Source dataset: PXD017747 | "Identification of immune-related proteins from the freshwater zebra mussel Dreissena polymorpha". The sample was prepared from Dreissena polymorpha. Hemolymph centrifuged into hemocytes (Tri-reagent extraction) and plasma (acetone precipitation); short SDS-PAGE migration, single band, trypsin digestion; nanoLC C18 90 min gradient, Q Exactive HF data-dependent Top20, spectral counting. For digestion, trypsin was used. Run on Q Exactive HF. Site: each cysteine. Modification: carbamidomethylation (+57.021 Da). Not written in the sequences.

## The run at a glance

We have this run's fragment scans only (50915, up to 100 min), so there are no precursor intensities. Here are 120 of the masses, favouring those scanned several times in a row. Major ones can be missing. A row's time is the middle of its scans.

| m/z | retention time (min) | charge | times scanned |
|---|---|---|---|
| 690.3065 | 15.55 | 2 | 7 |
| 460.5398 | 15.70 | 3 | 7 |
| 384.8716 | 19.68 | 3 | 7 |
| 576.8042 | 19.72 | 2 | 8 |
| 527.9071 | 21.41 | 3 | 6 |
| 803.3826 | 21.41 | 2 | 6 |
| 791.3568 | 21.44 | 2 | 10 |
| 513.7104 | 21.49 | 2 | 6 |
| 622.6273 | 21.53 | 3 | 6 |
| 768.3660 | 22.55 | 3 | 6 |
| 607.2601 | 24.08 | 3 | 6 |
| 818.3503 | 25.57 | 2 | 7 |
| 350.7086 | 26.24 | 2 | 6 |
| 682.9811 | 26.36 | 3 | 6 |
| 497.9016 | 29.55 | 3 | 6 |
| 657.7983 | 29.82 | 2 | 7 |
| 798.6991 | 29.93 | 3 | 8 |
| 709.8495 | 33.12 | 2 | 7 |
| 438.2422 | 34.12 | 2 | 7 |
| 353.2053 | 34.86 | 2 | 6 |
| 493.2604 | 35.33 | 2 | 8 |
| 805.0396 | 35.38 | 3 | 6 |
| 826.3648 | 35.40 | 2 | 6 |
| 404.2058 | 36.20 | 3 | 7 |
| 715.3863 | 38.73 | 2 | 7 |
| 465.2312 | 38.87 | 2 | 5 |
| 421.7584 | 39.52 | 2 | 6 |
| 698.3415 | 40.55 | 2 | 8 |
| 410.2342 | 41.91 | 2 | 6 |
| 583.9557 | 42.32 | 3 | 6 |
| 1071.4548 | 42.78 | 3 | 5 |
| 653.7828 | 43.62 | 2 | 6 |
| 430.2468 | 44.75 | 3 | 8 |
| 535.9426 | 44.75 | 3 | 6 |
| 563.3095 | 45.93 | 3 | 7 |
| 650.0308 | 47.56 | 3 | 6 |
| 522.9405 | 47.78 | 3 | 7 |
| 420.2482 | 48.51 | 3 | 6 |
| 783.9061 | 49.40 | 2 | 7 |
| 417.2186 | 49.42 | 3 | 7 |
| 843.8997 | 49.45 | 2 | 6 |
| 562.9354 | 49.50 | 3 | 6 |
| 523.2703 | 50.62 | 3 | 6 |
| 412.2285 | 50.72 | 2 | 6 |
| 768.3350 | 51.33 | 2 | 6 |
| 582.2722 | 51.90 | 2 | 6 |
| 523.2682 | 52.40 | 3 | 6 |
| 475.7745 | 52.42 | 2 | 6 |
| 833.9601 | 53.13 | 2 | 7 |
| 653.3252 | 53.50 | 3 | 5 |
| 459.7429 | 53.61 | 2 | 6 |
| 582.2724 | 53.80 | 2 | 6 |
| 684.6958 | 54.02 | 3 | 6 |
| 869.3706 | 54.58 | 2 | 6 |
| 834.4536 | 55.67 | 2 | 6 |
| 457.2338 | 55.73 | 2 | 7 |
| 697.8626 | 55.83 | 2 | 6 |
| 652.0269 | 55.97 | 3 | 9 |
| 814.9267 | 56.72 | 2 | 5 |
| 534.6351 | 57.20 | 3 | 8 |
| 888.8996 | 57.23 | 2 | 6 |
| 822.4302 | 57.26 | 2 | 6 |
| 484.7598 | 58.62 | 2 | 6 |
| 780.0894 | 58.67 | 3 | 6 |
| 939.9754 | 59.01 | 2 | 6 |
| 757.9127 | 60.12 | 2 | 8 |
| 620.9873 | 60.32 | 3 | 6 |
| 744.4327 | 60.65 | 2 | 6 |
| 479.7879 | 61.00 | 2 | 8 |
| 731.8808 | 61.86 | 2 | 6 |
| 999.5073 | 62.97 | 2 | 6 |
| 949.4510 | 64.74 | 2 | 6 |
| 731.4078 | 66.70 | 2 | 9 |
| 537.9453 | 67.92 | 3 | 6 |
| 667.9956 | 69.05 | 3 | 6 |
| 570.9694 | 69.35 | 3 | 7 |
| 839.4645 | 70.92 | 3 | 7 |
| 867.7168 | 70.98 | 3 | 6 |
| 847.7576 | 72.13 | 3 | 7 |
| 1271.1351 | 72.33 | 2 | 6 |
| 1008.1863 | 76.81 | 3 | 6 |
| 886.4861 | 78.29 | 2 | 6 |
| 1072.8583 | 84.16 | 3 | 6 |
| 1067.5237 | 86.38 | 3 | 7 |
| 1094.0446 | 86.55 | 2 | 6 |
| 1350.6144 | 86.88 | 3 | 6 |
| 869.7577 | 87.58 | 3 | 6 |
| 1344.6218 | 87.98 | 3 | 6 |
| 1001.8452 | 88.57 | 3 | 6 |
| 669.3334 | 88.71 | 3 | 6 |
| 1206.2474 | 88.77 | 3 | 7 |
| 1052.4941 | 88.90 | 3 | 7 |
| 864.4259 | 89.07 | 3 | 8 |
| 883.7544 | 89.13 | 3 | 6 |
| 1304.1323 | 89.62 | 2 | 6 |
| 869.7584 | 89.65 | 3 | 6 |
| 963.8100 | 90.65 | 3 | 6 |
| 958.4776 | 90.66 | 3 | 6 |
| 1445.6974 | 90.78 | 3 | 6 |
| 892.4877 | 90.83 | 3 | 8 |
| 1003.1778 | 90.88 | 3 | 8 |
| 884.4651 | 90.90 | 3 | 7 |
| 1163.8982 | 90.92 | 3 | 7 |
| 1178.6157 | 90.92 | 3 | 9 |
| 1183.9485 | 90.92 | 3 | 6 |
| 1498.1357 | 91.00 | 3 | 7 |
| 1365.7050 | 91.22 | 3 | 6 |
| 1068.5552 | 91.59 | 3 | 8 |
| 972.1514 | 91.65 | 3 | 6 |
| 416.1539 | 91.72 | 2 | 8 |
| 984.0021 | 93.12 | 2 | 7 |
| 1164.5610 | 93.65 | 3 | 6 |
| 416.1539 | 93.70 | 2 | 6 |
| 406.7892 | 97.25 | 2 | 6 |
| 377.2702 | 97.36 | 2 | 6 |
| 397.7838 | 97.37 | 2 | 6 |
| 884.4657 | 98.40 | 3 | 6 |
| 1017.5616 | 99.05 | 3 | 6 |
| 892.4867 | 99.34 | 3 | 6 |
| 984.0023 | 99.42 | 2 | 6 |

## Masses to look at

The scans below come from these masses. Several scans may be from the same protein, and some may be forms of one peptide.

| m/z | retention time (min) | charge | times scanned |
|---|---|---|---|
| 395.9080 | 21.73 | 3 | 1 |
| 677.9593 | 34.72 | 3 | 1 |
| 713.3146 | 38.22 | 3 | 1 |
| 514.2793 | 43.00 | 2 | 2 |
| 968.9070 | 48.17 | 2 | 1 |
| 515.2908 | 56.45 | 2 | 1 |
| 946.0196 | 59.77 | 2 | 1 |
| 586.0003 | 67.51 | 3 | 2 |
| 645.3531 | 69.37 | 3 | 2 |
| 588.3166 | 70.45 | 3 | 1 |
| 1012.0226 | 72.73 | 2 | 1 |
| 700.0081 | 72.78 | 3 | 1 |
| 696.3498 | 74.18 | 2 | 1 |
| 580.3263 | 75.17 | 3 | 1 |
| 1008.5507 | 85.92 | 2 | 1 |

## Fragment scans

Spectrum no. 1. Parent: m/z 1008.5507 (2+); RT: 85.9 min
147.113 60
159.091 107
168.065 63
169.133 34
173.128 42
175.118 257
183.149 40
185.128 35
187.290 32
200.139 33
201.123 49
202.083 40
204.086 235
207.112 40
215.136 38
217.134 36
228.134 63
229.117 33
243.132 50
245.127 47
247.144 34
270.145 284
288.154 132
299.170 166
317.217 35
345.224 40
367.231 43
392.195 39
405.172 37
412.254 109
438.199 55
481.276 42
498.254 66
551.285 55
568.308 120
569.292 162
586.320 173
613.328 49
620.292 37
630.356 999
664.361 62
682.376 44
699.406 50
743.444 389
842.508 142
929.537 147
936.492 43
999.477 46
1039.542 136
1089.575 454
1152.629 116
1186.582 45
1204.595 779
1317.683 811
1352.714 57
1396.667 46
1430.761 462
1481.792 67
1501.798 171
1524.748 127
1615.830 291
Candidates: {"SSLLNALLDCSVLPTSGIR": "fairly confident, 90%"}
Peaks accounted for:
y6: 630.356
y12: 1317.683
y11: 1204.595
y13: 1430.761
y10: 1089.575
y7: 743.444
y15: 1615.830
b3-H2O: 270.145
y1: 175.118
b6: 586.320
y14: 1501.798
int(LNA): 299.170
b6-NH3: 569.292
y9: 929.537
y8: 842.508
b3: 288.154
b6-H2O: 568.308
int(LLNA): 412.254
b5-NH3: 498.254
int(LN): 228.134
b7: 699.406
int(SL): 201.123
y6-NH3: 613.328
y11-H2O: 1186.582
b7-NH3: 682.376
int(SL-CO): 173.128
y3: 345.224
int(AL): 185.128
int(LD): 229.117
int(LN-CO): 200.139

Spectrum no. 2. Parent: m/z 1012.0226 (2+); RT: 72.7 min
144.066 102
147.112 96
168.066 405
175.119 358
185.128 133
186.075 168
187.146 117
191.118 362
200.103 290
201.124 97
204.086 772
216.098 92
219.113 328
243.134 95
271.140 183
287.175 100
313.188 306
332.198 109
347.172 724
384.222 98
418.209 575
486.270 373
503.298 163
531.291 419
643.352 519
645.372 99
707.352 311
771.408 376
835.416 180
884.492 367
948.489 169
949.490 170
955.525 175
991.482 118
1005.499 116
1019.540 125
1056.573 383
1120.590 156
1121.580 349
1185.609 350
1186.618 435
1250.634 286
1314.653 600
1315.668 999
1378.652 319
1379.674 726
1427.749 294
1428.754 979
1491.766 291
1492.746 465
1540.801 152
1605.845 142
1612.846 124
Candidates: {"FAQALIEETALQGSQLM[+15.9949]R selected as M+1": "fairly confident, 90%"}
Peaks accounted for:
b12: 1315.668
y13-CH4SO 13C: 1428.754
b3: 347.172
b4: 418.209
y6-CH4SO: 643.352
b5: 531.291
y7-CH4SO: 771.408
y8-CH4SO: 884.492
a2: 191.118
y1: 175.119
b2: 219.113
y12: 1378.652
y6: 707.352
int(QAL): 313.188
y13-CH4SO: 1427.749
y13: 1491.766
int(AQA): 271.140
y7: 835.416
y8 13C: 949.490
y8: 948.489
a5: 503.298
y10: 1120.590
y9: 1019.540
int(AQAL): 384.222

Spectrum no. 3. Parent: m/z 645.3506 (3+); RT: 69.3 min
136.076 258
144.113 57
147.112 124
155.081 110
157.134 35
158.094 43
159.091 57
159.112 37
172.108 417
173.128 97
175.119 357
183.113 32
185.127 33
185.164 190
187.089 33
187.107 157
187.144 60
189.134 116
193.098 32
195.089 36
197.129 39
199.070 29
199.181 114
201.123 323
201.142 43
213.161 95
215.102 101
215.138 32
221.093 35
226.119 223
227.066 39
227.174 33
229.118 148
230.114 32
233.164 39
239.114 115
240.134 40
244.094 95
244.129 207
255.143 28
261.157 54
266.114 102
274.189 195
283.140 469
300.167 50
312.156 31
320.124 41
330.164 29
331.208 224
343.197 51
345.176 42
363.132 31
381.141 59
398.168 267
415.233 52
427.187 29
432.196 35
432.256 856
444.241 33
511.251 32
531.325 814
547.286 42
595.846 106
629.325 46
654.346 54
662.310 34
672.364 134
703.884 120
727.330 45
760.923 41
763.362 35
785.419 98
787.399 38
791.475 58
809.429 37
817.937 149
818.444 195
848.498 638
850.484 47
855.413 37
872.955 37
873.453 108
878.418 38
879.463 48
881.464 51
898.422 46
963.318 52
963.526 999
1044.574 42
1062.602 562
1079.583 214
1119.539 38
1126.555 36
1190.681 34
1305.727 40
Candidates: {"[+43.0058]-KQDLTDKVDGFLVTGVR": "fairly confident, 85%"}
Peaks accounted for:
y9: 963.526
y4: 432.256
y5: 531.325
y8: 848.498
y10: 1062.602
b2-NH3: 283.140
b1: 172.108
y1: 175.119
int(VT): 201.123
b3-NH3: 398.168
y3: 331.208
int(DK): 244.129
y15^2 13C: 818.444
y2: 274.189
int(LV-CO): 185.164
int(VD-CO): 187.107
y15^2: 817.937
int(DL): 229.118
y13^2: 703.884
y16-NH3^2: 873.453
y11^2: 595.846
int(VD): 215.102
int(VT-CO): 173.128
int(QD): 244.094
int(LV): 213.161
int(LT-CO): 187.144
y7: 791.475
a1: 144.113
int(FL): 261.157
y4-NH3: 415.233
int(DKV): 343.197
b2: 300.167
b5: 629.325
b6-NH3: 727.330
y1-NH3: 158.094
y10-H2O: 1044.574
int(TDK): 345.176
int(DGF): 320.124
y12: 1305.727
int(FL-CO): 233.164
int(LT-H2O): 197.129
y15-NH3^2: 809.429
b7-NH3: 855.413
y16-H2O^2: 872.955
y11: 1190.681
int(VT-H2O): 183.113
b4-NH3: 511.251
int(LT): 215.138
int(DLT-H2O): 312.156
int(DLT): 330.164

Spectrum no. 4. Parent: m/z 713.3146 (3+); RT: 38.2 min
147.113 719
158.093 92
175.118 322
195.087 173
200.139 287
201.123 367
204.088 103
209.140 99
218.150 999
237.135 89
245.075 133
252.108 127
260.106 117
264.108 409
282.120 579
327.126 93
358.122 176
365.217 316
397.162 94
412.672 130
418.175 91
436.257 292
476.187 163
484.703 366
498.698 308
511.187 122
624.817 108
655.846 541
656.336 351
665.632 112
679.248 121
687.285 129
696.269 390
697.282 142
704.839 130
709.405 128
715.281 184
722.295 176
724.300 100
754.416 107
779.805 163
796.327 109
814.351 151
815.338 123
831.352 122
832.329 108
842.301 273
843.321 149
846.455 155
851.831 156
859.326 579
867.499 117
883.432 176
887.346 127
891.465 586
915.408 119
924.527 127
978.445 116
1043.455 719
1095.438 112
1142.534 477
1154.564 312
Candidates: {"SGHNDANYHVCTSMQAFAK": "confident, 99%"}
Peaks accounted for:
y2: 218.150
y9: 1043.455
y1: 147.113
b8: 859.326
b3: 282.120
y10: 1142.534
b3-H2O: 264.108
b7: 696.269
y2-NH3: 201.123
y3: 365.217
b9^2: 498.698
y4: 436.257
y2-H2O: 200.139
b8-NH3: 842.301
y8: 883.432
b13^2: 722.295
int(GH): 195.087
b15^2: 851.831
b15-NH3^2: 843.321
b16^2: 887.346
int(HN): 252.108
b5: 511.187
b7-NH3: 679.248
int(VC): 260.106
int(HV-CO): 209.140
int(HVC): 397.162
int(SMQA): 418.175
int(HV): 237.135

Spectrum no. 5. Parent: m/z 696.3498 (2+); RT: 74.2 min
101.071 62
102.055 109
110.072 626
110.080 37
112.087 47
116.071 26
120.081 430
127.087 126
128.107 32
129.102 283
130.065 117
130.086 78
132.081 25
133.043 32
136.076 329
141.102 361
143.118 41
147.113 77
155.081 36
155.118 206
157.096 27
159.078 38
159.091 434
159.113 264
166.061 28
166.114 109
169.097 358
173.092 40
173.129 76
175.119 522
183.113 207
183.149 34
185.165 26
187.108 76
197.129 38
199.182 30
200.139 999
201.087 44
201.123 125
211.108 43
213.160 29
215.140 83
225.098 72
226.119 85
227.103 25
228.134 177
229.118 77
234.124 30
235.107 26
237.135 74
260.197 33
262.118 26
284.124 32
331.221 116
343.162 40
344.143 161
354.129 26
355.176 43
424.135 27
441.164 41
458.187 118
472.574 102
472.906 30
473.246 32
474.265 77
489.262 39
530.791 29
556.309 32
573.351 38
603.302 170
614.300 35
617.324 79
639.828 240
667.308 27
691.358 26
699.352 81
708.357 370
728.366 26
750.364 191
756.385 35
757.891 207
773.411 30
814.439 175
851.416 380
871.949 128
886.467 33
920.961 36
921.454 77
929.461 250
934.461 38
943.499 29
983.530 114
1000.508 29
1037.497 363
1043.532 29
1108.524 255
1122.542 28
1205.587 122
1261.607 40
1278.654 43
Candidates: {"SVPAWTFNWQR": "confident, 99%"}
Peaks accounted for:
y1: 175.119
imm(W): 159.091
imm(F): 120.081
y6: 851.416
y7: 1037.497
b2-H2O: 169.097
a2: 159.113
y8: 1108.524
y5: 750.364
y4: 603.302
y9: 1205.587
b2: 187.108
imm(Q): 101.071
imm(R-NH3): 112.087
int(PAW): 355.176
y3: 489.262
Further peaks fit a co-eluting peptide: NIDDIVHSMTSVAEIERR/3 at m/z 695.68, with b2 228.134, y2 331.221, b3 343.162, b4 458.187, y4 573.351, y11 1278.654

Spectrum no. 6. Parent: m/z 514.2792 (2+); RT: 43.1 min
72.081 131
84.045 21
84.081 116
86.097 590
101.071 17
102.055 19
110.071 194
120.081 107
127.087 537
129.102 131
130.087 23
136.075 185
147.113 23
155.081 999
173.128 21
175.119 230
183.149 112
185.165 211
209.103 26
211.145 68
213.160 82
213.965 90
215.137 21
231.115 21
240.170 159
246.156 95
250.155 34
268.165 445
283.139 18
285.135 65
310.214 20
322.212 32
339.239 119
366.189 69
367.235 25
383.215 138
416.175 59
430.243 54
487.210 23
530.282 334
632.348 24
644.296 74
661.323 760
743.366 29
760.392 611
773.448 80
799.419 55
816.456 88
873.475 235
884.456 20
Candidates: {"GPLVMFHAR": "confident, 99%"}
Peaks accounted for:
b2: 155.081
y5: 661.323
y6: 760.392
imm(L/I): 86.097
a2: 127.087
b3: 268.165
y4: 530.282
y7: 873.475
y1: 175.119
int(LV-CO): 185.165
imm(H): 110.071
a3: 240.170
y3: 383.215
imm(V): 72.081
a4: 339.239
int(PL-CO): 183.149
imm(F): 120.081
y2: 246.156
int(LV): 213.160
y5-NH3: 644.296
y3-NH3: 366.189
int(PL): 211.145
int(FH): 285.135
int(MFH): 416.175
b3-H2O: 250.155
y6-NH3: 743.366
int(HA): 209.103
b4: 367.235
int(MFHA): 487.210
int(VM): 231.115
int(PLV): 310.214

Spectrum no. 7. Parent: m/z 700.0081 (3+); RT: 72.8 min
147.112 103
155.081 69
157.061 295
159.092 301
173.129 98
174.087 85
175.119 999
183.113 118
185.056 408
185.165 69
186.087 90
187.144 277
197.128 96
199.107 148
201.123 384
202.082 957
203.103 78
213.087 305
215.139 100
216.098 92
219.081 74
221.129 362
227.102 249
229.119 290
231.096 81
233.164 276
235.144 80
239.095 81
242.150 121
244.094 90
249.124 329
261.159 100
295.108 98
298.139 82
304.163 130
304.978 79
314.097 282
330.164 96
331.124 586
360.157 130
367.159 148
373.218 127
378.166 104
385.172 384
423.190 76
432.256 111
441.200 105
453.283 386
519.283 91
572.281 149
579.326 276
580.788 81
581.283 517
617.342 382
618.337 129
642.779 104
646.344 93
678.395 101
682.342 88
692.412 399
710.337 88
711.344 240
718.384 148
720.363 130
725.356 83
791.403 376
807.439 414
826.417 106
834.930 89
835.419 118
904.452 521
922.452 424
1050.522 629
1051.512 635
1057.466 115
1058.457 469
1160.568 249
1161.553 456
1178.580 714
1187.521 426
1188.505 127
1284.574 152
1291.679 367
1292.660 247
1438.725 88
Candidates: {"SNEVETFIQQDDLFKER": "confident, 99%"}
Peaks accounted for:
y1: 175.119
b2: 202.082
y9: 1178.580
y8: 1050.522
b3: 331.124
y7-H2O: 904.452
y9-NH3^2: 581.283
y9-NH3: 1161.553
y7: 922.452
y6: 807.439
b2-NH3: 185.056
y5: 692.412
int(EV-CO): 201.123
y10: 1291.679
int(TF-CO): 221.129
int(TF): 249.124
int(ET-H2O): 213.087
int(EV): 229.119
b3-NH3: 314.097
int(FI-CO): 233.164
y4: 579.326
y9-H2O: 1160.568
int(ETF-H2O): 360.157
y2: 304.163
int(IQ): 242.150
y3: 432.256
y13-NH3^2: 826.417
int(ETF): 378.166
int(FI): 261.159
int(VET): 330.164
y10^2: 646.344
int(NE-CO): 216.098
int(NE): 244.094
y13^2: 834.930
y11: 1438.725
a2: 174.087
int(ET): 231.096
y9-H2O^2: 580.788
int(ET-CO): 203.103

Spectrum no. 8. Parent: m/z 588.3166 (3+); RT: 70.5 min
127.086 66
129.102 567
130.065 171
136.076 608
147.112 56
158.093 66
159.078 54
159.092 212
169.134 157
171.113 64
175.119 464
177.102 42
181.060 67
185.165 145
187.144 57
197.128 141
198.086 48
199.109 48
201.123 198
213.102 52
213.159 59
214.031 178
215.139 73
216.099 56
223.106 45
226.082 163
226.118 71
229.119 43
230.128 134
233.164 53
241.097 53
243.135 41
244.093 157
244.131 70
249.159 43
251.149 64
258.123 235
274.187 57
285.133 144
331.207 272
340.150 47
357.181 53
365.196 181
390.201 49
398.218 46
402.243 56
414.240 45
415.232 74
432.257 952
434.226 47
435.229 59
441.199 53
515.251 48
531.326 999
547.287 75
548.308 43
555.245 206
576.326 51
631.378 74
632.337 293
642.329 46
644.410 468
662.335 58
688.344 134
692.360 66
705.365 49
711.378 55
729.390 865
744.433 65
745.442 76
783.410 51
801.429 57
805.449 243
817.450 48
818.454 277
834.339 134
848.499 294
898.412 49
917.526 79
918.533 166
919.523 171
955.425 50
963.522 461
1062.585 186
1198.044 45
Against scan 3, this peptide measures about 171.10 Da lighter. Recurring here: scan 3's y1, y2, y3, y4, y5, y8, y9 and y10.
Candidates: {"QDLTDKVDGFLVTGVR": "confident, 99%"}
Peaks accounted for:
y5: 531.326
y4: 432.257
y6: 644.410
y1: 175.119
y9: 963.522
y8: 848.499
y3: 331.207
b5-H2O: 555.245
y10: 1062.585
b2-H2O: 226.082
b2: 244.093
y4-NH3: 415.232
y1-NH3: 158.093
y2: 274.187
a2: 216.099
b3: 357.181
b4-NH3: 441.199
b9-NH3: 955.425
b8-NH3: 898.412
b3-NH3: 340.150
y4-H2O: 414.240

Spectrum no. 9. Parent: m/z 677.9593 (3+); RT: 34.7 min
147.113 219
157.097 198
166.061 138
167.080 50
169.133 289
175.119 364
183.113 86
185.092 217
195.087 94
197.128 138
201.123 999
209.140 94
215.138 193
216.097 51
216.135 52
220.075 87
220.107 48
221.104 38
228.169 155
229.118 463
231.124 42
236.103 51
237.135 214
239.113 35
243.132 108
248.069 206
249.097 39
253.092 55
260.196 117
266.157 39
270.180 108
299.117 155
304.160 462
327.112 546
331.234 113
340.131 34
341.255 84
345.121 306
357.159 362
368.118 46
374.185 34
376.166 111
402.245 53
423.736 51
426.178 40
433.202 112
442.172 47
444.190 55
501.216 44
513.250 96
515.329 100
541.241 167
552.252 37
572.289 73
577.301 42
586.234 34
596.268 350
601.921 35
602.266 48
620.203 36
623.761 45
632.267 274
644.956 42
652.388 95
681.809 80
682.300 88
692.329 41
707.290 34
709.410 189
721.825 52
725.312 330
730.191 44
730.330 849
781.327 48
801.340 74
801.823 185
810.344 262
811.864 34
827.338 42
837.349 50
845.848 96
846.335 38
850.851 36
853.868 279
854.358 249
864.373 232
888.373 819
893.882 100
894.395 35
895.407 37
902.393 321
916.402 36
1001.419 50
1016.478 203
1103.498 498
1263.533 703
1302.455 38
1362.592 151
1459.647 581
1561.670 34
Candidates: {"VEPSCPVCSKYEYEER": "fairly confident, 90%"}
Peaks accounted for:
a2: 201.123
y11^2: 730.330
y6: 888.373
y9: 1263.533
y11: 1459.647
int(PSC-H2O): 327.112
y8: 1103.498
b2: 229.118
y2: 304.160
y1: 175.119
int(CPV): 357.159
y4: 596.268
y5: 725.312
y14^2: 902.393
int(PSC): 345.121
int(PV-CO): 169.133
y13^2: 853.868
y9^2: 632.267
y12^2: 810.344
int(PS): 185.092
int(SC): 248.069
y7: 1016.478
int(PS-CO): 157.097
y12-NH3^2: 801.823
int(PSCPV): 541.241
y10: 1362.592
int(PV): 197.128
y3: 433.202
int(CSK): 376.166
y14-NH3^2: 893.882
int(SC-CO): 220.075
y10^2: 681.809
y12-H2O^2: 801.340
int(PVCSK): 572.289
int(SCPV): 444.190
int(SK): 216.135
y11-NH3^2: 721.825
int(PS-H2O): 167.080
int(PSCP): 442.172
y9-NH3^2: 623.761
y8^2: 552.252
y5-H2O: 707.290

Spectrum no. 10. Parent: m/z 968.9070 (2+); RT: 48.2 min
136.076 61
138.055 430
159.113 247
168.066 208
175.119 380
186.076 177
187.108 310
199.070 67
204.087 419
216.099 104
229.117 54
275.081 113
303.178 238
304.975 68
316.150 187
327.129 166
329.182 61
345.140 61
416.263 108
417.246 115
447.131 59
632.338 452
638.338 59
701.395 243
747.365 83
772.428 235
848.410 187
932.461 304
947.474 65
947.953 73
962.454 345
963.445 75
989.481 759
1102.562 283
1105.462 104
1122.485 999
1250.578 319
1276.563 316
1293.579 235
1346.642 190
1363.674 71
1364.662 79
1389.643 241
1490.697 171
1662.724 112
Candidates: {"NCGDGSDELGCAGGAVIER": "confident, 99%"}
Peaks accounted for:
y10: 989.481
y1: 175.119
y9: 932.461
y11: 1102.562
y7: 701.395
y8: 772.428
y13: 1346.642
y15: 1490.697
y3: 417.246
b2: 275.081
y17: 1662.724
b4: 447.131

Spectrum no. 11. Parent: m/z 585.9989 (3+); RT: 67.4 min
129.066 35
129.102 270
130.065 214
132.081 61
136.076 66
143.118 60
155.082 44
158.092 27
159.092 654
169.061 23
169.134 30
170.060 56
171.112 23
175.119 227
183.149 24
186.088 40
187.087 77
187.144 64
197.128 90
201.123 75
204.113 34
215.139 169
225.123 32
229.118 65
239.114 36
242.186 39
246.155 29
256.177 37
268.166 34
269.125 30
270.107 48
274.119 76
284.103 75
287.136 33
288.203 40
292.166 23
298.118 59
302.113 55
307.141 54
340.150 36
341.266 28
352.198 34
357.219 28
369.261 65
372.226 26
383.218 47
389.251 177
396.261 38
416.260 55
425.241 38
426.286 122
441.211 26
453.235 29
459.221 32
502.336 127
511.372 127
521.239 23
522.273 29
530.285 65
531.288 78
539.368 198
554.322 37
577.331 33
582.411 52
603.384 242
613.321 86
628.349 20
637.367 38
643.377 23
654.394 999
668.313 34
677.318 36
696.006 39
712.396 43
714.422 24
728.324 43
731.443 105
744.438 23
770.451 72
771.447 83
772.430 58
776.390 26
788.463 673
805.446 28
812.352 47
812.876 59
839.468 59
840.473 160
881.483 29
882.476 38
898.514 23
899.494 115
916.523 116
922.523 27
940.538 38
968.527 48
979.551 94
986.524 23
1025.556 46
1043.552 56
Candidates: {"ELDILKGPLVM[+15.9949]FHAR selected as M+1": "fairly confident, 85%"}
Peaks accounted for:
y1: 175.119
a2: 215.139
y9-CH4SO: 979.551
y5-CH4SO: 613.321
y4 13C: 531.288
y4: 530.285
y9: 1043.552
y3: 383.218
b8-NH3^2: 425.241
y5: 677.318
b3-H2O: 340.150
b2-H2O: 225.123
y9^2: 522.273
y2: 246.155
b4-H2O: 453.235
y8-CH4SO: 922.523
y1-NH3: 158.092
y6: 776.390
y8: 986.524

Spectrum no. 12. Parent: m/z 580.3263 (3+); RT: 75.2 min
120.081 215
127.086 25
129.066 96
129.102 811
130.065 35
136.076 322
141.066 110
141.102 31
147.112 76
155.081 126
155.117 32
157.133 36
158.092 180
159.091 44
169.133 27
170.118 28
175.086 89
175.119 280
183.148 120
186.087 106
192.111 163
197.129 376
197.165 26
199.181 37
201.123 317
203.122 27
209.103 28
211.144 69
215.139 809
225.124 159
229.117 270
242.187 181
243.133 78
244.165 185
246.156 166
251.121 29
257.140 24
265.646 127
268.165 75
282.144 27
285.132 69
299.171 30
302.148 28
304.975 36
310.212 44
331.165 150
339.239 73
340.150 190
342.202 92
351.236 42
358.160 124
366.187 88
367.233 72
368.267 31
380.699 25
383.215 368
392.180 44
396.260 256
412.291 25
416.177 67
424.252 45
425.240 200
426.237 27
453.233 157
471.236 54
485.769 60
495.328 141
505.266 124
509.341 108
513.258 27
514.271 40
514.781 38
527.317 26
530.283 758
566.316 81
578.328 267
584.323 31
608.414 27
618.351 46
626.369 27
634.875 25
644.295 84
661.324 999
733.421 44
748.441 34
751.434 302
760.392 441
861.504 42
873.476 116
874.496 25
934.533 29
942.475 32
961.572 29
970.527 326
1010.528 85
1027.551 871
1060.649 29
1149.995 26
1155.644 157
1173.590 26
Compared with scan 6, this peptide measures about 711.41 Da heavier. The peaks in common include scan 6's y1, y2, y3, y4, y5, y6 and y7.
Candidates: {"ELDILKGPLVMFHAR": "confident, 99%"}
Peaks accounted for:
y5: 661.324
y9: 1027.551
a2: 215.139
y4: 530.283
y6: 760.392
y3: 383.215
y8: 970.527
int(LD-CO): 201.123
b7-H2O: 751.434
y1: 175.119
int(LD): 229.117
y10^2: 578.328
int(LKGP): 396.260
imm(F): 120.081
b8-NH3^2: 425.240
b3-H2O: 340.150
int(LK): 242.187
y1-NH3: 158.092
y2: 246.156
y3^2: 192.111
b2-H2O: 225.124
b4-H2O: 453.233
y10: 1155.644
y5^2: 331.165
y4^2: 265.646
int(GP): 155.081
b3: 358.160
int(PL-CO): 183.148
y7: 873.476
int(LDI): 342.202
y3-NH3: 366.187
y9-NH3: 1010.528
y5-NH3: 644.295
b5-H2O: 566.316
b2: 243.133
int(GPL): 268.165
int(GPLV): 367.233
int(FH): 285.132
int(PL): 211.144
int(MFH): 416.177
y8^2: 485.769
int(PLV): 310.212
b5: 584.323
b10-H2O: 1060.649
b9-H2O: 961.572
int(HA): 209.103
y4-NH3: 513.258
int(ILKG): 412.291
y6^2: 380.699
int(GP-CO): 127.086
y11^2: 634.875
int(FH-CO): 257.140

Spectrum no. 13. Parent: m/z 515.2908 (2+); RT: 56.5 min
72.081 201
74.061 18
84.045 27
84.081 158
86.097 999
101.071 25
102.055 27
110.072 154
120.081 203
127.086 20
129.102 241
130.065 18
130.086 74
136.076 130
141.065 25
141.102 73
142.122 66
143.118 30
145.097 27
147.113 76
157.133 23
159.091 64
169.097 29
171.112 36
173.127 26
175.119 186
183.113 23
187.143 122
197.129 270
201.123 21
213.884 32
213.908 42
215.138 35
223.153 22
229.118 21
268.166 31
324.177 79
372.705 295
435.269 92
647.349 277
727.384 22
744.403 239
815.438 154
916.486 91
Candidates: {"ITAPPDFIR": "confident, 99%"}
Peaks accounted for:
imm(L/I): 86.097
y6^2: 372.705
y5: 647.349
b2-H2O: 197.129
y6: 744.403
imm(F): 120.081
y1: 175.119
y7: 815.438
a2: 187.143
y3: 435.269
y8: 916.486
y5^2: 324.177
int(AP-CO): 141.102
b2: 215.138
b3-H2O: 268.166
int(AP): 169.097
imm(T): 74.061

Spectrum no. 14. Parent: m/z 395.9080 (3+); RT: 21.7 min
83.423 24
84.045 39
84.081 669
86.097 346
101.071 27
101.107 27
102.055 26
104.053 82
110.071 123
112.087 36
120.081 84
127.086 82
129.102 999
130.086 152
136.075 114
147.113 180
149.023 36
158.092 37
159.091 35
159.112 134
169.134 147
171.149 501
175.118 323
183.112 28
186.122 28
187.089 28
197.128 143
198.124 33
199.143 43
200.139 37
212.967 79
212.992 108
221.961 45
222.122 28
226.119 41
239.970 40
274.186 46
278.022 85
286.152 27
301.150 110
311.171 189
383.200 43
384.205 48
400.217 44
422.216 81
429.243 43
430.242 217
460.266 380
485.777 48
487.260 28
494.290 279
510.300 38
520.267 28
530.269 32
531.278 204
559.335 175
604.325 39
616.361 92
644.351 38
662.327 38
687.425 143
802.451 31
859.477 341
Candidates: {"VVKGDKVWVR": "confident, 99%"}
Peaks accounted for:
imm(K-NH3): 84.081
a2: 171.149
y3: 460.266
y7: 859.477
y1: 175.118
y8^2: 494.290
y7^2: 430.242
y4: 559.335
y5: 687.425
int(KGD): 301.150
y8-NH3^2: 485.777
y2: 274.186
int(VKGD): 400.217
int(KGDK): 429.243
b2: 199.143
y1-NH3: 158.092
imm(R-NH3): 112.087
imm(W): 159.091
y6: 802.451
y3-NH3^2: 222.122
imm(K): 101.107

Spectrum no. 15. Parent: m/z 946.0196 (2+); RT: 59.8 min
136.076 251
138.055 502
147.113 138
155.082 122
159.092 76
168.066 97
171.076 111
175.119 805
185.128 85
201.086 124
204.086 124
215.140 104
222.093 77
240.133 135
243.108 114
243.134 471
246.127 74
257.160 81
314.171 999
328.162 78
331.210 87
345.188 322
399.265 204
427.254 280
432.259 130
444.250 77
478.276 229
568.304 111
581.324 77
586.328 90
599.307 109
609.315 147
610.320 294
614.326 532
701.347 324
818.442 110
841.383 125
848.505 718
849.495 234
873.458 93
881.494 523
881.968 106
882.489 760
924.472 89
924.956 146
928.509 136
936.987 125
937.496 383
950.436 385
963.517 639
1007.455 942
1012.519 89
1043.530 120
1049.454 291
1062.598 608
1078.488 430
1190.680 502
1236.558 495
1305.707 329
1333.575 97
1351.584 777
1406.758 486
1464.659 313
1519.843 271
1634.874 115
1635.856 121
Relative to scan 3, this peptide measures about 43.01 Da lighter. Recurring here: that scan's y1, y3, y4, y8, y9, y10, y11 and y12. Shifted by that mass: scan 3's b2 to 257.160, b5 to 586.328.
Candidates: {"KQDLTDKVDGFLVTGVR": "confident, 99%"}
Peaks accounted for:
y1: 175.119
y8: 848.505
y9: 963.517
y10: 1062.598
y11: 1190.680
y13: 1406.758
prec-NH3^2: 937.496
y12: 1305.707
b6: 701.347
y14: 1519.843
b8: 928.509
b2-NH3: 240.133
y4: 432.259
b9: 1043.530
y15: 1634.874
b5-H2O: 568.304
y16^2: 881.968
y16-NH3^2: 873.458
b5: 586.328
y3: 331.210
b2: 257.160

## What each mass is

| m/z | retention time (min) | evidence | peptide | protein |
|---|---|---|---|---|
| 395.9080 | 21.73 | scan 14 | VVKGDKVWVR | C1q domain-containing protein (A0A9D4BFD0) |
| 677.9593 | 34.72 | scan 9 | VEPSCPVCSKYEYEER | C1q domain-containing protein (A0A9D4BFD0) |
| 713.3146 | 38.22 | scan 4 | SGHNDANYHVCTSMQAFAK | C1q domain-containing protein (A0A9D4BFD0) |
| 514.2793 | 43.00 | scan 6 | GPLVMFHAR | C1q domain-containing protein (A0A9D4BFD0) |
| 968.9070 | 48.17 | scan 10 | NCGDGSDELGCAGGAVIER | Ig-like domain-containing protein (A0A9D4BY98) |
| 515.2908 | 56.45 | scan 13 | ITAPPDFIR | Ig-like domain-containing protein (A0A9D4BY98) |
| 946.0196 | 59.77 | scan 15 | KQDLTDKVDGFLVTGVR | C1q domain-containing protein (A0A9D4BFD0) |
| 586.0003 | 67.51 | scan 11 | ELDILKGPLVM[+15.9949]FHAR selected as M+1 | C1q domain-containing protein (A0A9D4BFD0) |
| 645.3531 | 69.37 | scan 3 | [+43.0058]-KQDLTDKVDGFLVTGVR | C1q domain-containing protein (A0A9D4BFD0) |
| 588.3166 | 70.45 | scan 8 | QDLTDKVDGFLVTGVR | C1q domain-containing protein (A0A9D4BFD0) |
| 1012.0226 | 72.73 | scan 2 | FAQALIEETALQGSQLM[+15.9949]R selected as M+1 | Netrin module non-TIMP type domain-containing protein (A0A9D4H470) |
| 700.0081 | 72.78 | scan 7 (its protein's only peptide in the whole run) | SNEVETFIQQDDLFKER | Amine oxidase domain-containing protein (A0A9D4IP87) (rests on one peptide) |
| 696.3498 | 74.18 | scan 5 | SVPAWTFNWQR | Ig-like domain-containing protein (A0A9D4BY98) |
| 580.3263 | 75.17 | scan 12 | ELDILKGPLVMFHAR | C1q domain-containing protein (A0A9D4BFD0) |
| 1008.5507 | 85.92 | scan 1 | SSLLNALLDCSVLPTSGIR | Dynamin N-terminal domain-containing protein (A0A9D4DVC2) |

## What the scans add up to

- Scans 3, 4, 6, 8, 9, 11, 12, 14 and 15: 7 peptides of C1q domain-containing protein (DPMN_192709, A0A9D4BFD0). These scans cover residues 20-35, 108-124, 147-161 and 231-259 of its 285 residues.
- Scans 5, 10 and 13: 3 peptides of Ig-like domain-containing protein (DPMN_072950, A0A9D4BY98). These scans cover residues 164-174, 336-344 and 482-500 of its 823 residues.